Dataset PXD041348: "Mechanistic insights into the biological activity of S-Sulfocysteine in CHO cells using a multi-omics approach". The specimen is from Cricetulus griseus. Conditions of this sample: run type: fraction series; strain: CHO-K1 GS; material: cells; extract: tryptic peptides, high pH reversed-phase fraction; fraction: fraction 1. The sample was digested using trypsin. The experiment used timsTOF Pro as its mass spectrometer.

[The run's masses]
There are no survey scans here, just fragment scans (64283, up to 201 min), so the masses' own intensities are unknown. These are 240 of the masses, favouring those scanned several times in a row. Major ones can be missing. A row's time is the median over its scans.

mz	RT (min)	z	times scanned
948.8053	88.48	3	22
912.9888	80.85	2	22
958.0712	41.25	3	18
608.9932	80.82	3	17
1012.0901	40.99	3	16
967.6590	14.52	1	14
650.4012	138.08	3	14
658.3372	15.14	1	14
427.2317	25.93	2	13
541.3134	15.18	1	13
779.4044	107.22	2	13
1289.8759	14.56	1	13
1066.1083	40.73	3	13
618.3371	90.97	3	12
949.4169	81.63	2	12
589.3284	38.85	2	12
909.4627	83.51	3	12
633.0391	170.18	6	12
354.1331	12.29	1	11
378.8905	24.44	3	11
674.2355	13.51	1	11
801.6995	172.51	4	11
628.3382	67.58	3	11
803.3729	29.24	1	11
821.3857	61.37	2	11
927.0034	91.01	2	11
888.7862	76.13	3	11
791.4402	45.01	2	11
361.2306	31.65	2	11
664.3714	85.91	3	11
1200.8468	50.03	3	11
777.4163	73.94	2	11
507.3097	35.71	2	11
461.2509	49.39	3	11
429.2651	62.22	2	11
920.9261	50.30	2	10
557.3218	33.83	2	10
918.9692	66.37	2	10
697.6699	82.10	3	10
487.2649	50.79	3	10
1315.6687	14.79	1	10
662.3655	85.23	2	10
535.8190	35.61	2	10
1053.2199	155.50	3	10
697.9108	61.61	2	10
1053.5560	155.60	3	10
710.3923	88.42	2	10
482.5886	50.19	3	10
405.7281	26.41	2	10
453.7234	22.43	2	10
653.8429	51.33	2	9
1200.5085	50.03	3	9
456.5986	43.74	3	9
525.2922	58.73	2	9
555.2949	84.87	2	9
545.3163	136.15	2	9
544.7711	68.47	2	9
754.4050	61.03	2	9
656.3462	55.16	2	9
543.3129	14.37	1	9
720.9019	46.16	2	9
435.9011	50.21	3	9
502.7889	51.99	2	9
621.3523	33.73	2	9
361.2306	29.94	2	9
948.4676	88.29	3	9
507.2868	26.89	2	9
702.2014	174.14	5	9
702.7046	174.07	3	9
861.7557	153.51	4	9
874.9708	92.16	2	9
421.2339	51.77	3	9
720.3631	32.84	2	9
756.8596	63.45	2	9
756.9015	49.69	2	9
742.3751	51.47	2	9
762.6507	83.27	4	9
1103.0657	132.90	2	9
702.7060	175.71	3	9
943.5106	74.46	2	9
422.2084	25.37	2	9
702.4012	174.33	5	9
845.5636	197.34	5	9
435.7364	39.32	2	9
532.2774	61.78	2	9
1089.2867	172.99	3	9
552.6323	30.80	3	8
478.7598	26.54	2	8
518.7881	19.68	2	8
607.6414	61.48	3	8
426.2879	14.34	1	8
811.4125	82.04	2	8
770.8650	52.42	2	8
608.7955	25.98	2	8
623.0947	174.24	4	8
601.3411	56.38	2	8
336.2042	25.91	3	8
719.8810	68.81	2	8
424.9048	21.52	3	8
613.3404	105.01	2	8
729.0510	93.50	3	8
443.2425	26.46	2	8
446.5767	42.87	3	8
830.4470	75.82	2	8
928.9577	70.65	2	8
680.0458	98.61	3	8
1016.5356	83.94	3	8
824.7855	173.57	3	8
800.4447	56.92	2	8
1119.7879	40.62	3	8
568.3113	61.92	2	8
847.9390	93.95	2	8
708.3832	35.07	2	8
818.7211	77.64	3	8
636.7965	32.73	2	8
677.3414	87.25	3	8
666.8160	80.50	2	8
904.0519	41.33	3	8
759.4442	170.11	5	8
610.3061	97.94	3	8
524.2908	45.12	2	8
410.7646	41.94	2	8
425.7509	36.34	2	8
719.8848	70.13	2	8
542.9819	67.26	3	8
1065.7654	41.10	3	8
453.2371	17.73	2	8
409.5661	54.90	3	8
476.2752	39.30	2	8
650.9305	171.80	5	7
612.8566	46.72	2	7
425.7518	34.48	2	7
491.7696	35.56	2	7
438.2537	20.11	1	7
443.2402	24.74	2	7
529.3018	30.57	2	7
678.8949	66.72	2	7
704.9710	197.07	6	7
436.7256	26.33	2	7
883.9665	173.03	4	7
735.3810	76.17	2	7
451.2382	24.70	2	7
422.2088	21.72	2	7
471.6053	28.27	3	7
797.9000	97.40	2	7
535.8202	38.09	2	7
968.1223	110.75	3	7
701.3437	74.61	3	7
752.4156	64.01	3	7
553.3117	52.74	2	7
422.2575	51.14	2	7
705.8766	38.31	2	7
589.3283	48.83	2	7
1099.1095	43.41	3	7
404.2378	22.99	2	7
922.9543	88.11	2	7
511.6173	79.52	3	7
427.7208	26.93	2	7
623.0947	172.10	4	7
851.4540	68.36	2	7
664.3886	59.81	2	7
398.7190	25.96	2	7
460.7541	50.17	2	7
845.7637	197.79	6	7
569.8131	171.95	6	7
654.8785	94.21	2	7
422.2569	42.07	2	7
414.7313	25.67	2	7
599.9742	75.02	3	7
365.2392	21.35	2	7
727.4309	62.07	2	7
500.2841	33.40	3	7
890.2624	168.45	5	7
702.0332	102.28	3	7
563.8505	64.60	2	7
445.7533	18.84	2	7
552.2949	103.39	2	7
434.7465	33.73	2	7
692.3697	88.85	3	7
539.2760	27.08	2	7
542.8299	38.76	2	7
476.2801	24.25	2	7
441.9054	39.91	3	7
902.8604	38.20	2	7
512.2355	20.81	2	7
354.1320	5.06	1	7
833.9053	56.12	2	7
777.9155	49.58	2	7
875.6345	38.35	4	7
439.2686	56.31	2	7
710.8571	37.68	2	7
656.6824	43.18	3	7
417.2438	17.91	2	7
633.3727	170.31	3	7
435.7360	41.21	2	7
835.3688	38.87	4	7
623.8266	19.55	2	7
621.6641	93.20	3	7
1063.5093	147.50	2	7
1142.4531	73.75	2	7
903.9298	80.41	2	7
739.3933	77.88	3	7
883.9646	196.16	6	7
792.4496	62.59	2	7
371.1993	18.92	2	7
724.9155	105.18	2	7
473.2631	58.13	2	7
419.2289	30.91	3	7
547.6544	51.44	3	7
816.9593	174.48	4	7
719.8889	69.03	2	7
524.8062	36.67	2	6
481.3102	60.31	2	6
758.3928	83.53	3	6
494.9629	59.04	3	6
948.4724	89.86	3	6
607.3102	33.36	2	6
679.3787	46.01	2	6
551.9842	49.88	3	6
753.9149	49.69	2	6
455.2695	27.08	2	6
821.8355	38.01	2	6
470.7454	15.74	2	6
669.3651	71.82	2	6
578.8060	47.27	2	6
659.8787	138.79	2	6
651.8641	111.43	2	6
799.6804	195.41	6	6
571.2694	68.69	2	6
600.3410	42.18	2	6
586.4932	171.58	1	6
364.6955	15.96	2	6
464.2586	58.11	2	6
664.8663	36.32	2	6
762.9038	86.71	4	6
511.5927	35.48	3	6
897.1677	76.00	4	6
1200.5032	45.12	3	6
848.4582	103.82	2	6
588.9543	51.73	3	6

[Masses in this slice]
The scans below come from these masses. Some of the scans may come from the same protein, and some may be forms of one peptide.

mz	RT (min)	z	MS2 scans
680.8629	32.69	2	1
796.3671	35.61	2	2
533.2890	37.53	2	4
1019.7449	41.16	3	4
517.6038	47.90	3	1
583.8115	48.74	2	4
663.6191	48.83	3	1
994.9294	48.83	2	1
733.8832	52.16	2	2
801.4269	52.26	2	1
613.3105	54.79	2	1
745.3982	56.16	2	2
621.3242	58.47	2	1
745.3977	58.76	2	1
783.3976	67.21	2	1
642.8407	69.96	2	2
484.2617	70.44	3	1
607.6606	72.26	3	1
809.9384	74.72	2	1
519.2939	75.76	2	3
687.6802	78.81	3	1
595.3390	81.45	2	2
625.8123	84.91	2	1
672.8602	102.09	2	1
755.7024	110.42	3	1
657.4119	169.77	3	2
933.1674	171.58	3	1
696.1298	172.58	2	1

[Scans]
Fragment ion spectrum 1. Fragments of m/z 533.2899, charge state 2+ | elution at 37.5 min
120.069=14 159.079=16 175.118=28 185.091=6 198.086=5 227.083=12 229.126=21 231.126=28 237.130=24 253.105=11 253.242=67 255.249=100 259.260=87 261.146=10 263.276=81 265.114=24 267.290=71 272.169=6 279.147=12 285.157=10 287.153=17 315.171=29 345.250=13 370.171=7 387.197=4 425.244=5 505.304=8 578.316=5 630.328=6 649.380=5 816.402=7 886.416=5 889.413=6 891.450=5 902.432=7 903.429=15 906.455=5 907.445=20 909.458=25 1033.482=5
Marked peaks: y1 (175.118), y2 (272.169), y3-17 (370.171), y3 (387.197), b6 (891.450)
Top candidate: [TMTpro]-MSVGDPR
Estimated confidence: 0.90
From: Probable ATP-dependent RNA helicase DHX34 (Dhx34, A0A9J7K1D9)

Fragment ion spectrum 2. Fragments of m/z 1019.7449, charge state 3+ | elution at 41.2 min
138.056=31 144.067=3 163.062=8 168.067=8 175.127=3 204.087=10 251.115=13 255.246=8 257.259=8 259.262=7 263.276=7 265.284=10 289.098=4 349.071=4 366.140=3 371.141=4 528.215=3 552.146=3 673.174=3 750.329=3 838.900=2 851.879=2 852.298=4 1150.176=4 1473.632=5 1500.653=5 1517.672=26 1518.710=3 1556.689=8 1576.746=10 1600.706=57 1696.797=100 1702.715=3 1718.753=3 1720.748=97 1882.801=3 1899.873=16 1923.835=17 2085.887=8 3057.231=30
Marked peaks: no ion series assigned
Top candidate: no reliable match

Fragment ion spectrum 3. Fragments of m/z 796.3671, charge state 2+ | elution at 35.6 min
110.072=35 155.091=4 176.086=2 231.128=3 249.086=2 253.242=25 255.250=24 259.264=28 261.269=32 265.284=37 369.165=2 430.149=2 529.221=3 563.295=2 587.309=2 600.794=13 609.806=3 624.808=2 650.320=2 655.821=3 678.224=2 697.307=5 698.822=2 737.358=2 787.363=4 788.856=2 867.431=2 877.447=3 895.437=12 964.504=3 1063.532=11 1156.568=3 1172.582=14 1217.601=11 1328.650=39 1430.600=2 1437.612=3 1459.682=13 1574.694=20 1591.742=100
Marked peaks: immonium H (110.072), y4 (529.221), b2 (563.295), b9(2+) (600.794), b3 (650.320), b10-18(2+) (655.821), y6 (697.307), b4 (737.358), precursor-18(2+) (787.363), b6 (895.437), b8 (1063.532), b10 (1328.650), b11 (1459.682), precursor (1591.742)
Top candidate: [TMTpro]-EESSGTPAHQMN
Estimated confidence: 0.99
From: Fermitin family homolog 2 isoform X2 (Fermt2, A0A8C2QEF2)

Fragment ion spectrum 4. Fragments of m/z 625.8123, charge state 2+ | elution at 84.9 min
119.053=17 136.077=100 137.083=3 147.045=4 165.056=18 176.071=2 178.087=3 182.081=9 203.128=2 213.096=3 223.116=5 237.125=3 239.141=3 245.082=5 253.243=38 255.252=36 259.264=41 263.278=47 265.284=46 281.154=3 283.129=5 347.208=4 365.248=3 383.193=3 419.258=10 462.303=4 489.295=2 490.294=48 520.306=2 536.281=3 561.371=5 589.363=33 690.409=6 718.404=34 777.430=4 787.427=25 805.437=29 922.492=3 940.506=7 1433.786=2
Marked peaks: immonium Y (136.077), y1 (182.081), y2 (283.129), b1 (419.258), a2 (462.303), b2 (490.294), a3 (561.371), b3 (589.363), a4 (690.409), b4 (718.404), b5-18 (787.427), b5 (805.437)
Top candidate: [TMTpro]-NAVESYTY
Estimated confidence: 0.99
From: Heat shock-related 70 kDa protein 2 (Hspa2, G3H4Z8)

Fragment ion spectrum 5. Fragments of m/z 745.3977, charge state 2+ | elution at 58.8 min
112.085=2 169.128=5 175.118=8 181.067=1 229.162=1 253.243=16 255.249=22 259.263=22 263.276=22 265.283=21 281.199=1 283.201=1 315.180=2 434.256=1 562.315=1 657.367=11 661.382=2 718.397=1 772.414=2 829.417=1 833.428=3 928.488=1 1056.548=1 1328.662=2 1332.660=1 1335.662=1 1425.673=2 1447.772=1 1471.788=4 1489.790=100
Marked peaks: y1 (175.118), b1 (434.256), b3 (562.315), y7 (657.367), b4 (661.382), b5 (718.397), y9 (829.417), b6 (833.428), y10 (928.488), y12 (1056.548), precursor (1489.790)
Top candidate: [TMTpro]-EAGVGN[Deamidated]GASAPVR
Estimated confidence: 0.90
From: m7GpppX diphosphatase (Dcps, G3HFJ1)

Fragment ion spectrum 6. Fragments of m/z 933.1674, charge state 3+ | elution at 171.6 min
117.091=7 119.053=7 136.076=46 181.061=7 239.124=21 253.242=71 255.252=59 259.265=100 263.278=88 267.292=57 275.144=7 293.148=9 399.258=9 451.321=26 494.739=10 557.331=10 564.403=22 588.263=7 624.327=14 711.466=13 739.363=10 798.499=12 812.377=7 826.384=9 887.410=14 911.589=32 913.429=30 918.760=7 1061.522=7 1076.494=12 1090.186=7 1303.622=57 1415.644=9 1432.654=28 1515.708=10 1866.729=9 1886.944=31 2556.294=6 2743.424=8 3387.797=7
Marked peaks: immonium Y (136.076), y1 (451.321), y2 (564.403), b3 (624.327), y3 (711.466), b4 (739.363), y4 (798.499), b5 (826.384), y5 (911.589), b6 (913.429), b7 (1076.494), b9 (1303.622), b10-17 (1415.644), b10 (1432.654), b14 (1886.944)
Top candidate: [TMTpro]-TM[Oxidation]ADSSYNLEVQNILSFLK[TMTpro]
Estimated confidence: 0.99
From: Fermitin family homolog 2 isoform X2 (Fermt2, A0A8C2QEF2)

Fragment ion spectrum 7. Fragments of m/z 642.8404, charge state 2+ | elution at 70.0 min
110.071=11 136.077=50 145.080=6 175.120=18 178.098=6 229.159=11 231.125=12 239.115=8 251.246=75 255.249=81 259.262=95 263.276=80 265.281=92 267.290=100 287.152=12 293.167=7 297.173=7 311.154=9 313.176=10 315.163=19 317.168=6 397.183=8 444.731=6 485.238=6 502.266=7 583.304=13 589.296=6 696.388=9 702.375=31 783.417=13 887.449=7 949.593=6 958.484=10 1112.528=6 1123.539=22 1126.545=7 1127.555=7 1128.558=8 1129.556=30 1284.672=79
Marked peaks: immonium Y (136.077), y1 (175.120), y4-17 (485.238), y4 (502.266), b2 (583.304), y5 (589.296), b3 (696.388), y6 (702.375), b4 (783.417), precursor (1284.672)
Top candidate: [TMTpro]-YDLSPETR
Estimated confidence: 0.99
From: NADH dehydrogenase [ubiquinone] 1 beta subcomplex subunit 4 (Ndufb4, G3HAI5)

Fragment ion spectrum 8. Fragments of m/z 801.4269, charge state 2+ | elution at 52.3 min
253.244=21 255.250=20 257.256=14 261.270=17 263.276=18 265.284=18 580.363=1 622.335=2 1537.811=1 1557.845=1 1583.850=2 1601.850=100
Marked peaks: y2 (580.363), b3 (622.335), precursor (1601.850)
Top candidate: [TMTpro]-SETPSTDEK[TMTpro]
Estimated confidence: 0.65
From: m7GpppX diphosphatase (Dcps, G3HFJ1), if the peptide is right

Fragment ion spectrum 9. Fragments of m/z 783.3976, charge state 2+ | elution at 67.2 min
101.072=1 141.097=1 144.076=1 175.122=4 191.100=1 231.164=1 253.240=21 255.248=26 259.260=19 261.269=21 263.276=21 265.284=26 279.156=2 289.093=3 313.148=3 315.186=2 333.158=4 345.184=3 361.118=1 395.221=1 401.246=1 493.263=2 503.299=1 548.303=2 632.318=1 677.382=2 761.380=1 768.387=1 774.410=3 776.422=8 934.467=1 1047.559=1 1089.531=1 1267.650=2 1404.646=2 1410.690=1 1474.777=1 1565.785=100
Marked peaks: immonium Q (101.072), y1 (175.122), y5 (632.318), b4 (677.382), b6 (934.467), b7 (1047.559), y9 (1089.531), precursor (1565.785)
Top candidate: [TMTpro]-GDTVQEIC[Carbamidomethyl]SPR
Estimated confidence: 0.90
From: Neuronal acetylcholine receptor subunit alpha-10 (H671_3g8573, A0A061IG84)

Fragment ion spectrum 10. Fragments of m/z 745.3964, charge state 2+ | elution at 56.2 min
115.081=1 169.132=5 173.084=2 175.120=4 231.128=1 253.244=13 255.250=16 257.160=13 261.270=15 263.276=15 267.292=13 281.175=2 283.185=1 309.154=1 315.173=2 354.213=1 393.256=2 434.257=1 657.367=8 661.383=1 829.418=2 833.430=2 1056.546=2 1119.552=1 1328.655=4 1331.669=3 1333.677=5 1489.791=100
Same precursor as scan 5, but 3 min earlier. Shared peaks include that scan's b1, b4, b6, y1, y7, y9 and y12.
Marked peaks: y1 (175.120), y2-17 (257.160), y3-17 (354.213), b1 (434.257), y7 (657.367), b4 (661.383), y9 (829.418), b6 (833.430), y12 (1056.546), b10 (1119.552), precursor (1489.791)
Top candidate: [TMTpro]-EAGVGN[Deamidated]GASAPVR
Estimated confidence: 0.80
From: m7GpppX diphosphatase (Dcps, G3HFJ1), if the peptide is right

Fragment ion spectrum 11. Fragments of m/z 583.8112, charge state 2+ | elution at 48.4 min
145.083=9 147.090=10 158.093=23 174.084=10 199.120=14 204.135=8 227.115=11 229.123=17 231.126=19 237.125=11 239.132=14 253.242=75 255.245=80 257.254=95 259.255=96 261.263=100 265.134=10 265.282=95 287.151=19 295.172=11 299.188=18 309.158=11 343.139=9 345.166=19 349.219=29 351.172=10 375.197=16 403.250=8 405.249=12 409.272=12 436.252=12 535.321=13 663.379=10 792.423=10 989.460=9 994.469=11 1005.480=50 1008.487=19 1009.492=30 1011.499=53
Marked peaks: y1-17 (158.093), y3 (375.197), b1 (436.252), b2 (535.321), b3 (663.379), b4 (792.423)
Top candidate: [TMTpro]-MVQEAER
Estimated confidence: 0.90
From: Heat shock-related 70 kDa protein 2 (Hspa2, G3H4Z8)

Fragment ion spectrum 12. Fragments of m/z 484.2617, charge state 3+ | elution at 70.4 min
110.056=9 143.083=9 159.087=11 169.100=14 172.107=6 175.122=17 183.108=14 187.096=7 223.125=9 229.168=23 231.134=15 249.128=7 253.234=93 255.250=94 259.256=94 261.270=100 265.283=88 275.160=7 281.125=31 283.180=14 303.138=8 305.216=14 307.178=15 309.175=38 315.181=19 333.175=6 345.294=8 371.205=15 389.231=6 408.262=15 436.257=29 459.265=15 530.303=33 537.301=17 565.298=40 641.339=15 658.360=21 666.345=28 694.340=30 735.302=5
Marked peaks: y1 (175.122), tag ion (305.216), y3-17 (371.205), a1 (408.262), b1 (436.257), y4 (459.265), y5 (530.303), a2 (537.301), b2 (565.298), y6-17 (641.339), y6 (658.360), a3 (666.345), b3 (694.340)
Top candidate: [TMTpro]-MEEVQAANVR
Estimated confidence: 0.99
From: Poly [ADP-ribose] polymerase 1 (PARP1, Q9R152)

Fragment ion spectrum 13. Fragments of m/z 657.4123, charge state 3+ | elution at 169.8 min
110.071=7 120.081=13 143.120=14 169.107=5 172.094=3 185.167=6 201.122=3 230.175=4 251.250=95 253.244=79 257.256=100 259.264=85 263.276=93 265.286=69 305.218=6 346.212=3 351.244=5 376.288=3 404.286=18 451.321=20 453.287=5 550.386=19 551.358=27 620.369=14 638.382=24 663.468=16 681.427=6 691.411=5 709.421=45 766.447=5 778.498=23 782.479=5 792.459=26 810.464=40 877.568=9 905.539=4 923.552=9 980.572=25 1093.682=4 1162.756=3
Marked peaks: immonium F (120.081), a1 (376.288), b1 (404.286), y1 (451.321), y2 (550.386), b2 (551.358), b3-18 (620.369), b3 (638.382), y3 (663.468), a4 (681.427), b4-18 (691.411), b4 (709.421), y4 (778.498), b5-18 (792.459), b5 (810.464), y5 (877.568), b6-18 (905.539), b6 (923.552), b7 (980.572)
Top candidate: [TMTpro]-VFSATLGLVDIVK[TMTpro]
Estimated confidence: 0.99
From: Poly [ADP-ribose] polymerase 1 (PARP1, Q9R152)

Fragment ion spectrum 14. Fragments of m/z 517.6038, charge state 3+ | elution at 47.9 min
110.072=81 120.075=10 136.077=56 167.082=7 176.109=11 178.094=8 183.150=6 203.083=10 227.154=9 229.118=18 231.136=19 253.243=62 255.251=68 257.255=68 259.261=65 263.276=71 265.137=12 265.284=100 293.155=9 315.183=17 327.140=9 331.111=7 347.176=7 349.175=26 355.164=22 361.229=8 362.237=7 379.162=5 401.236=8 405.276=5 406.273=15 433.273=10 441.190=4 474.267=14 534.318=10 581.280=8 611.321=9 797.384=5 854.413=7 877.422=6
Marked peaks: immonium H (110.072), immonium Y (136.077), y6-17(2+) (355.164), b1 (362.237), a2 (405.276), b2 (433.273), y4 (474.267), b3 (534.318), y5 (611.321), y7 (797.384), y8 (854.413)
Top candidate: [TMTpro]-GATYGADHDLAR
Estimated confidence: 0.99
From: All-trans-retinol 13,14-reductase (I79_012883, G3HPZ7)

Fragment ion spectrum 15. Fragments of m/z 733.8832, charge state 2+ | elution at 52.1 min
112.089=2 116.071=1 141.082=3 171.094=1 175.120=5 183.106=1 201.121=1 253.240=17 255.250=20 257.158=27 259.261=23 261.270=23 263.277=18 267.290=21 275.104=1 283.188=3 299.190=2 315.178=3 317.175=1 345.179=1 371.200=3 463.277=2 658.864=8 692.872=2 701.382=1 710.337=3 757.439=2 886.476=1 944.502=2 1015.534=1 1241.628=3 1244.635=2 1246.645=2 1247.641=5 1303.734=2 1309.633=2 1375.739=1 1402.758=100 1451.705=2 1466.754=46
Marked peaks: immonium R-17 (112.089), y1 (175.120), y2-17 (257.158), y3-17 (371.200), b3 (710.337), y7 (757.439), y8 (886.476), b6-64 (944.502), y9 (1015.534)
Top candidate: [TMTpro]-M[Oxidation]EEVQAANVR
Estimated confidence: 0.90
From: Poly [ADP-ribose] polymerase 1 (PARP1, Q9R152)

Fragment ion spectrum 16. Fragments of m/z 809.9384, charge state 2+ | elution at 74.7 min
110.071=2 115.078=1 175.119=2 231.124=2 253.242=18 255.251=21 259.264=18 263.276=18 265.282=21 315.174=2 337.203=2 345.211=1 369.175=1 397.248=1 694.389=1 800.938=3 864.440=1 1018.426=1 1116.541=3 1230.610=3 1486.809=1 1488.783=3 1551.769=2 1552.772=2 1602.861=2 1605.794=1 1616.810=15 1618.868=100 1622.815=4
Marked peaks: y1 (175.119), precursor-18(2+) (800.938), b5 (864.440), precursor (1618.868)
Top candidate: [TMTpro]-SNETQPELLGAR
Estimated confidence: 0.60
From: Protein Shroom4 (H671_xg20443, A0A061HV65), if the peptide is right

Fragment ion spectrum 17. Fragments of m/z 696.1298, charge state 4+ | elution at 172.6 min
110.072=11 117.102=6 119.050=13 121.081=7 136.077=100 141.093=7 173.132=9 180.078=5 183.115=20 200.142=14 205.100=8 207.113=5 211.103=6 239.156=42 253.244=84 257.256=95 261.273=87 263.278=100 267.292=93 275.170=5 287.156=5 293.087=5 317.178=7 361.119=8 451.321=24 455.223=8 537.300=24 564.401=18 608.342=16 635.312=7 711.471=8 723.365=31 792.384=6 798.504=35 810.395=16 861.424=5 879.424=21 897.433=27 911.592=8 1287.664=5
Compared with scan 6, the neutral mass is about 15.99 Da lighter. Recurring here: scan 6's y1, y2, y3, y4 and y5. Shifted by that mass: that scan's b3 to 608.342, b4 to 723.365, b5 to 810.395, b6 to 897.433.
Marked peaks: immonium Y (136.077), y1 (451.321), b2 (537.300), y2 (564.401), b3 (608.342), y3 (711.471), b4 (723.365), b5-18 (792.384), y4 (798.504), b5 (810.395), b6-18 (879.424), b6 (897.433), y5 (911.592)
Top candidate: [TMTpro]-TMADSSYNLEVQNILSFLK[TMTpro]
Estimated confidence: 0.99
From: Fermitin family homolog 2 isoform X2 (Fermt2, A0A8C2QEF2)

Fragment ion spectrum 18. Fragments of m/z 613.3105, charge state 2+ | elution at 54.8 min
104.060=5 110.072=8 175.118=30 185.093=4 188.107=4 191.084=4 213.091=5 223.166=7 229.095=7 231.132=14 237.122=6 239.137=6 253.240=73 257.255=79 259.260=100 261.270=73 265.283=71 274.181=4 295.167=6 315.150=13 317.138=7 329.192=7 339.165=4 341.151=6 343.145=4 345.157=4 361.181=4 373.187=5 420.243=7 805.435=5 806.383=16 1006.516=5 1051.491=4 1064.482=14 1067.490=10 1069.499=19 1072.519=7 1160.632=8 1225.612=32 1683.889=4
Marked peaks: y1 (175.118), y6-18(2+) (345.157), b1 (420.243), b5 (805.435), y7 (806.383), b7 (1051.491), precursor (1225.612)
Top candidate: [TMTpro]-DVQSAMDR
Estimated confidence: 0.90
From: E3 ubiquitin-protein ligase (Ubr3, A0A9J7G4N0)

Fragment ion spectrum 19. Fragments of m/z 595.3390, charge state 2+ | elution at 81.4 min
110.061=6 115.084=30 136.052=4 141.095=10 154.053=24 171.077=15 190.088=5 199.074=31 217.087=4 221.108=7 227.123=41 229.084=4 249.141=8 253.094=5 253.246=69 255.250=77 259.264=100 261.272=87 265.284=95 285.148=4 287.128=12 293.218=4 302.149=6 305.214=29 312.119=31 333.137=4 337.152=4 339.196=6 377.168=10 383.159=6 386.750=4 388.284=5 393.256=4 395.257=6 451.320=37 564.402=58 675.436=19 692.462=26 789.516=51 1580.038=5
Marked peaks: b2 (229.084), tag ion (305.214), b3-18 (312.119), b4-18 (383.159), y4-17(2+) (386.750), y4(2+) (395.257), y1 (451.320), y2 (564.402), y3-17 (675.436), y3 (692.462), y4 (789.516)
Top candidate: [Acetyl]-ADTAPQLK[TMTpro]
Estimated confidence: 0.99
From: m7GpppX diphosphatase (Dcps, G3HFJ1)

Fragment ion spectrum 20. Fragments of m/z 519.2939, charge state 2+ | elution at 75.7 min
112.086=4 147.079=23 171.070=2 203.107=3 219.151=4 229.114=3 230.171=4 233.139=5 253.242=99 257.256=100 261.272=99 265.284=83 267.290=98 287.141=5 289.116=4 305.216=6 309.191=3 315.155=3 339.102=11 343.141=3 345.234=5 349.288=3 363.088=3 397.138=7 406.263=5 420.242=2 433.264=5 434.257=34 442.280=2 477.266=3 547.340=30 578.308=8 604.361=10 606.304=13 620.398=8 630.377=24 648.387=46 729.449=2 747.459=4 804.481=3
Marked peaks: y1 (147.079), tag ion (305.216), a1 (406.263), b1 (434.257), b2 (547.340), a3 (620.398), b3-18 (630.377), b3 (648.387), b4-18 (729.449), b4 (747.459), b5 (804.481)
Top candidate: [TMTpro]-ELTVGSQ
Estimated confidence: 0.99
From: Neuronal acetylcholine receptor subunit alpha-10 (H671_3g8573, A0A061IG84)

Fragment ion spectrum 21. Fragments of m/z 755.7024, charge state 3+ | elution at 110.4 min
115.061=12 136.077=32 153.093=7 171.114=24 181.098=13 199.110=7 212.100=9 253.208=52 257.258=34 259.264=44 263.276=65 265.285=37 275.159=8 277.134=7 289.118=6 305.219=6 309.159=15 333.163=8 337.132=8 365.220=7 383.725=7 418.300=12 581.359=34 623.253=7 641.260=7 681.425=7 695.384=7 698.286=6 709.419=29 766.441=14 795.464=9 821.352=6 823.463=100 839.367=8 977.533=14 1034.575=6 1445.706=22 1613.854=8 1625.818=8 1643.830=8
Marked peaks: immonium Y (136.077), b1 (418.300), b2 (581.359), a3 (681.425), b3 (709.419), b4 (766.441), a5 (795.464), b5 (823.463), b7 (977.533), b8 (1034.575), b15-18 (1445.706), b17-18 (1643.830)
Top candidate: [TMTpro]-LYQGGPGGGGGGSGGPTIEEVD
Estimated confidence: 0.90
From: Heat shock-related 70 kDa protein 2 (Hspa2, G3H4Z8)

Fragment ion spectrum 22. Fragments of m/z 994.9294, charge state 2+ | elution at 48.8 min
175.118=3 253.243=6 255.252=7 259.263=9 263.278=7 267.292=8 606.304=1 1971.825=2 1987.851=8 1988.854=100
Marked peaks: y1 (175.118), y5 (606.304), precursor (1988.854)
Top candidate: [TMTpro]-SQAGGAC[Carbamidomethyl]DC[Carbamidomethyl]GDSNVMR
Estimated confidence: 0.60
From: E3 ubiquitin-protein ligase (Ubr3, A0A9J7G4N0), if the peptide is right

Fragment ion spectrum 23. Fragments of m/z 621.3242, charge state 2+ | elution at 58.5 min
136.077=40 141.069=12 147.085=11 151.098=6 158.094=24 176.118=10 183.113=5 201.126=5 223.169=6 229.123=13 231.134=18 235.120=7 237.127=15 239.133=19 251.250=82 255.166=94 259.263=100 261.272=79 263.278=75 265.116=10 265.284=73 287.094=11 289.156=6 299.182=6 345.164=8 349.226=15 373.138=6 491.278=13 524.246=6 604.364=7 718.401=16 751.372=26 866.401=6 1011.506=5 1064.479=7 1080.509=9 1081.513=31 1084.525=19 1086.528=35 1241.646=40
Marked peaks: immonium Y (136.077), y1-17 (158.094), b2 (491.278), y4 (524.246), b3 (604.364), b4 (718.401), y6 (751.372), y7 (866.401), precursor (1241.646)
Top candidate: [TMTpro]-ADINYEGR
Estimated confidence: 0.70
From: Neuronal acetylcholine receptor subunit alpha-10 (H671_3g8573, A0A061IG84), if the peptide is right

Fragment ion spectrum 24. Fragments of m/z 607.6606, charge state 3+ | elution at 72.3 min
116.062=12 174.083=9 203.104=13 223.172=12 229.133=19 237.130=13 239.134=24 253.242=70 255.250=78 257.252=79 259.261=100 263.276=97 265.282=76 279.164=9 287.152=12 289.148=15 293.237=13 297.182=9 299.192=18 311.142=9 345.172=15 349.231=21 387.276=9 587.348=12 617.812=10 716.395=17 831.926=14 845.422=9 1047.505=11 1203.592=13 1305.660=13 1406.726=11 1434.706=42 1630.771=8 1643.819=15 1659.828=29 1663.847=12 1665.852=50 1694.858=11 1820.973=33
Marked peaks: y3 (387.276), y5 (587.348), b8(2+) (617.812), y6 (716.395), y7 (845.422), y9 (1047.505), y10 (1203.592), b9 (1305.660), b10 (1434.706), precursor (1820.973)
Top candidate: [TMTpro]-VVDRDSEEAEVIR
Estimated confidence: 0.90
From: Poly [ADP-ribose] polymerase 1 (PARP1, Q9R152)

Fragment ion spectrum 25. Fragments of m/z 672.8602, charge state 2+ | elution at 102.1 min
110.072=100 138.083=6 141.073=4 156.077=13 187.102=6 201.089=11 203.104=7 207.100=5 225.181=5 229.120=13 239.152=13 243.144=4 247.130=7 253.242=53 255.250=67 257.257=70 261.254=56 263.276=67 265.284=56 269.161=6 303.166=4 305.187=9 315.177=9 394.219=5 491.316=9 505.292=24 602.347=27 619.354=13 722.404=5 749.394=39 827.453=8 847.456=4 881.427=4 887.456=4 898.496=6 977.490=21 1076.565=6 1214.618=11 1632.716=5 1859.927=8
Marked peaks: immonium H (110.072), y2 (269.161), b2 (491.316), b3-18 (602.347), b4 (749.394), b6 (977.490), b7 (1076.565)
Top candidate: [TMTpro]-SVEEPMVHL
Estimated confidence: 0.95
From: COMM domain-containing protein 4 isoform X1 (Commd4, A0A9J7G217)

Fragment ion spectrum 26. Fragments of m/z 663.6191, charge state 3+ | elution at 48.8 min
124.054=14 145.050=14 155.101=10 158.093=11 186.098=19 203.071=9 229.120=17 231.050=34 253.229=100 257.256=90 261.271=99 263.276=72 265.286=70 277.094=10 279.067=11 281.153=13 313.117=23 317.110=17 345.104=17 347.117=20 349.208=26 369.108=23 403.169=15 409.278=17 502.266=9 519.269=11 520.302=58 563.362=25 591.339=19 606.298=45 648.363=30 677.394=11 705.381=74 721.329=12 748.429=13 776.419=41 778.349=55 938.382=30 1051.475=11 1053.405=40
Marked peaks: y1-17 (158.093), internal DSN (317.110), y4 (519.269), b2 (520.302), b3 (591.339), y5 (606.298), b4 (648.363), b5 (705.381), y6 (721.329), a6 (748.429), b6 (776.419), y7 (778.349), y8 (938.382), b8 (1051.475), y9 (1053.405)
Top candidate: [TMTpro]-SQAGGAC[Carbamidomethyl]DC[Carbamidomethyl]GDSNVMR
Estimated confidence: 0.99
From: E3 ubiquitin-protein ligase (Ubr3, A0A9J7G4N0)

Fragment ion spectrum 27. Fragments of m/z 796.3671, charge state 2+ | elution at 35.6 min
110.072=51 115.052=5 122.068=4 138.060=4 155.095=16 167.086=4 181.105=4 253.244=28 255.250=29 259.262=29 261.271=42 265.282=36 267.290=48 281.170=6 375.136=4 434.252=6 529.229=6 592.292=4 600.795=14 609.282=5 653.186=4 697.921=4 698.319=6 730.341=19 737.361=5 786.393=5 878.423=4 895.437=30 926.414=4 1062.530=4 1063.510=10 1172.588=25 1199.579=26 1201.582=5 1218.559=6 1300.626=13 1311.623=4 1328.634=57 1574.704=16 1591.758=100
The same precursor as scan 3 and at about the same time. Recurring here: that scan's b4, b6, b8, b9(2+), b10 and y4.
Marked peaks: immonium H (110.072), y3-17 (375.136), b1 (434.252), y4 (529.229), b9(2+) (600.795), b11(2+) (730.341), b4 (737.361), b6 (895.437), b8 (1063.510), b10-17 (1311.623), b10 (1328.634)
Top candidate: [TMTpro]-EESSGTPAHQMN
Estimated confidence: 0.99
From: Fermitin family homolog 2 isoform X2 (Fermt2, A0A8C2QEF2)

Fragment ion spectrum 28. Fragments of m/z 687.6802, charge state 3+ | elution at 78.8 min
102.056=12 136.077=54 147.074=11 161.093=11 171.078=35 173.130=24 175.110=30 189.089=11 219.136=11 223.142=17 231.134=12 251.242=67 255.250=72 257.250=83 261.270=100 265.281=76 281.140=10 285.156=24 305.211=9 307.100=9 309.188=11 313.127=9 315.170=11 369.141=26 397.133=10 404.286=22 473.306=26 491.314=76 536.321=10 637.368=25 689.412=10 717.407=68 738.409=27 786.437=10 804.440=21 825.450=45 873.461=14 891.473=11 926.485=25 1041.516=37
Marked peaks: immonium E (102.056), immonium Y (136.077), b1 (404.286), b2-18 (473.306), b2 (491.314), y4 (536.321), y5 (637.368), a4 (689.412), b4 (717.407), y6 (738.409), b5-18 (786.437), b5 (804.440), y7 (825.450), b6-18 (873.461), b6 (891.473), y8 (926.485), y9 (1041.516)
Top candidate: [TMTpro]-VSPESSEDTSTTVVYR
Estimated confidence: 0.99
From: glutaminase (A0A8C2M5D0)

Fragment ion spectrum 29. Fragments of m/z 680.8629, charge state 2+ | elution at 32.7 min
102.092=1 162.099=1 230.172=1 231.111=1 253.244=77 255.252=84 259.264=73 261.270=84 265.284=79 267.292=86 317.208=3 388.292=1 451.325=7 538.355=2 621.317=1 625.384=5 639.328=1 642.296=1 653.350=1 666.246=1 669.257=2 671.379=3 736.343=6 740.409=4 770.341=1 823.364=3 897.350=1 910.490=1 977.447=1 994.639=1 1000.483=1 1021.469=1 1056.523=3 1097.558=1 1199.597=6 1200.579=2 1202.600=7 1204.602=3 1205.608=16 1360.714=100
Marked peaks: y1 (451.325), y2 (538.355), b4 (621.317), y3 (625.384), b5 (736.343), y4 (740.409), b6 (823.364), precursor (1360.714)
Top candidate: [TMTpro]-GGSDDSSK[TMTpro]
Estimated confidence: 0.90
From: Poly [ADP-ribose] polymerase 1 (PARP1, Q9R152)

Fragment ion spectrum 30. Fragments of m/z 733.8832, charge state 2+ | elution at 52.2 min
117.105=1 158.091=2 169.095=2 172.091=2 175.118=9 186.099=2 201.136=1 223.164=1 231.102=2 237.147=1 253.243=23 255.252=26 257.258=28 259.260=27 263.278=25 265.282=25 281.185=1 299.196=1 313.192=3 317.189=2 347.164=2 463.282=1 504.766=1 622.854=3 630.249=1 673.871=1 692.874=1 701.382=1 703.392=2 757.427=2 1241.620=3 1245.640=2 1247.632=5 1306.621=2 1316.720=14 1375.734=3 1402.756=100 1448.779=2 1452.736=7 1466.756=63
Marked peaks: y1-17 (158.091), y1 (175.118), y7 (757.427), precursor (1466.756)
Top candidate: [TMTpro]-M[Oxidation]EEVQAANVR
Estimated confidence: 0.60
From: Poly [ADP-ribose] polymerase 1 (PARP1, Q9R152), if the peptide is right

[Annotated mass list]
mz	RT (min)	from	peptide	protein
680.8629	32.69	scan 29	[TMTpro]-GGSDDSSK[TMTpro]	PARP1
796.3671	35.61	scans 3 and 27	[TMTpro]-EESSGTPAHQMN	Fermt2
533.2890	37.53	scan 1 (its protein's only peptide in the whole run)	[TMTpro]-MSVGDPR	Dhx34 (rests on one peptide)
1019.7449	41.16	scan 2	unlabelled	-
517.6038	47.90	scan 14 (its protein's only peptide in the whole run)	[TMTpro]-GATYGADHDLAR	All-trans-retinol 13,14-reductase (G3HPZ7) (rests on one peptide)
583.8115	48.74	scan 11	[TMTpro]-MVQEAER	Hspa2
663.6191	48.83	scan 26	[TMTpro]-SQAGGAC[Carbamidomethyl]DC[Carbamidomethyl]GDSNVMR	Ubr3
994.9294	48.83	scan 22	[TMTpro]-SQAGGAC[Carbamidomethyl]DC[Carbamidomethyl]GDSNVMR (uncertain)	Ubr3, if the peptide is right
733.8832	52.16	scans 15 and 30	[TMTpro]-M[Oxidation]EEVQAANVR	PARP1
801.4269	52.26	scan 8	[TMTpro]-SETPSTDEK[TMTpro] (uncertain)	Dcps, if the peptide is right
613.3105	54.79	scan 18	[TMTpro]-DVQSAMDR	Ubr3
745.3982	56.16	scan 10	[TMTpro]-EAGVGN[Deamidated]GASAPVR (uncertain)	Dcps, if the peptide is right
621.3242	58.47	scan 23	[TMTpro]-ADINYEGR (uncertain)	Neuronal acetylcholine receptor subunit alpha-10 (A0A061IG84), if the peptide is right
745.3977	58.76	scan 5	[TMTpro]-EAGVGN[Deamidated]GASAPVR	Dcps
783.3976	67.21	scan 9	[TMTpro]-GDTVQEIC[Carbamidomethyl]SPR	Neuronal acetylcholine receptor subunit alpha-10 (A0A061IG84)
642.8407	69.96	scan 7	[TMTpro]-YDLSPETR	Ndufb4
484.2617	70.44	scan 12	[TMTpro]-MEEVQAANVR	PARP1
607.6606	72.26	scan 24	[TMTpro]-VVDRDSEEAEVIR	PARP1
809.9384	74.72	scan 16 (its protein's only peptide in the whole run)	[TMTpro]-SNETQPELLGAR (uncertain)	Protein Shroom4 (A0A061HV65), if the peptide is right (rests on one peptide)
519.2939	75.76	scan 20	[TMTpro]-ELTVGSQ	Neuronal acetylcholine receptor subunit alpha-10 (A0A061IG84)
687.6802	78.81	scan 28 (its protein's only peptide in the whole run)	[TMTpro]-VSPESSEDTSTTVVYR	glutaminase (A0A8C2M5D0) (rests on one peptide)
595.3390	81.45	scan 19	[Acetyl]-ADTAPQLK[TMTpro]	Dcps
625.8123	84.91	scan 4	[TMTpro]-NAVESYTY	Hspa2
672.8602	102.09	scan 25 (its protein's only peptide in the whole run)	[TMTpro]-SVEEPMVHL	Commd4 (rests on one peptide)
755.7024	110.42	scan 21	[TMTpro]-LYQGGPGGGGGGSGGPTIEEVD	Hspa2
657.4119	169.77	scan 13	[TMTpro]-VFSATLGLVDIVK[TMTpro]	PARP1
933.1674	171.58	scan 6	[TMTpro]-TM[Oxidation]ADSSYNLEVQNILSFLK[TMTpro]	Fermt2
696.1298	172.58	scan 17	[TMTpro]-TMADSSYNLEVQNILSFLK[TMTpro]	Fermt2

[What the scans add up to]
- Scans 3, 6, 17 and 27: 2 peptides of Fermitin family homolog 2 isoform X2 (Fermt2, A0A8C2QEF2). These scans cover residues 422-433 and 490-508 of its 691 residues.
- Scans 4, 11 and 21: 3 peptides of Heat shock-related 70 kDa protein 2 (Hspa2, G3H4Z8). These scans cover residues 521-527, 543-550 and 613-634 of its 634 residues.
- Scans 5 and 19: 2 peptides of m7GpppX diphosphatase (Dcps, G3HFJ1). These scans cover residues 2-9 and 28-40 of its 339 residues. Scans 8 and 10 may belong here too.
- Scans 9 and 20: 2 peptides of Neuronal acetylcholine receptor subunit alpha-10 (H671_3g8573, A0A061IG84). These scans cover residues 964-974 and 1755-1761 of its 2236 residues. Scan 23 may belong here too.
- Scans 12, 13, 15, 24 and 29: 4 peptides of Poly [ADP-ribose] polymerase 1 (PARP1, Q9R152). These scans cover residues 443-452, 551-563, 779-786 and 802-814 of its 1013 residues. Scan 30 may belong here too.
- Scans 18 and 26: 2 peptides of E3 ubiquitin-protein ligase (Ubr3, A0A9J7G4N0). These scans cover residues 571-586 and 1284-1291 of its 2300 residues. Scan 22 may belong here too.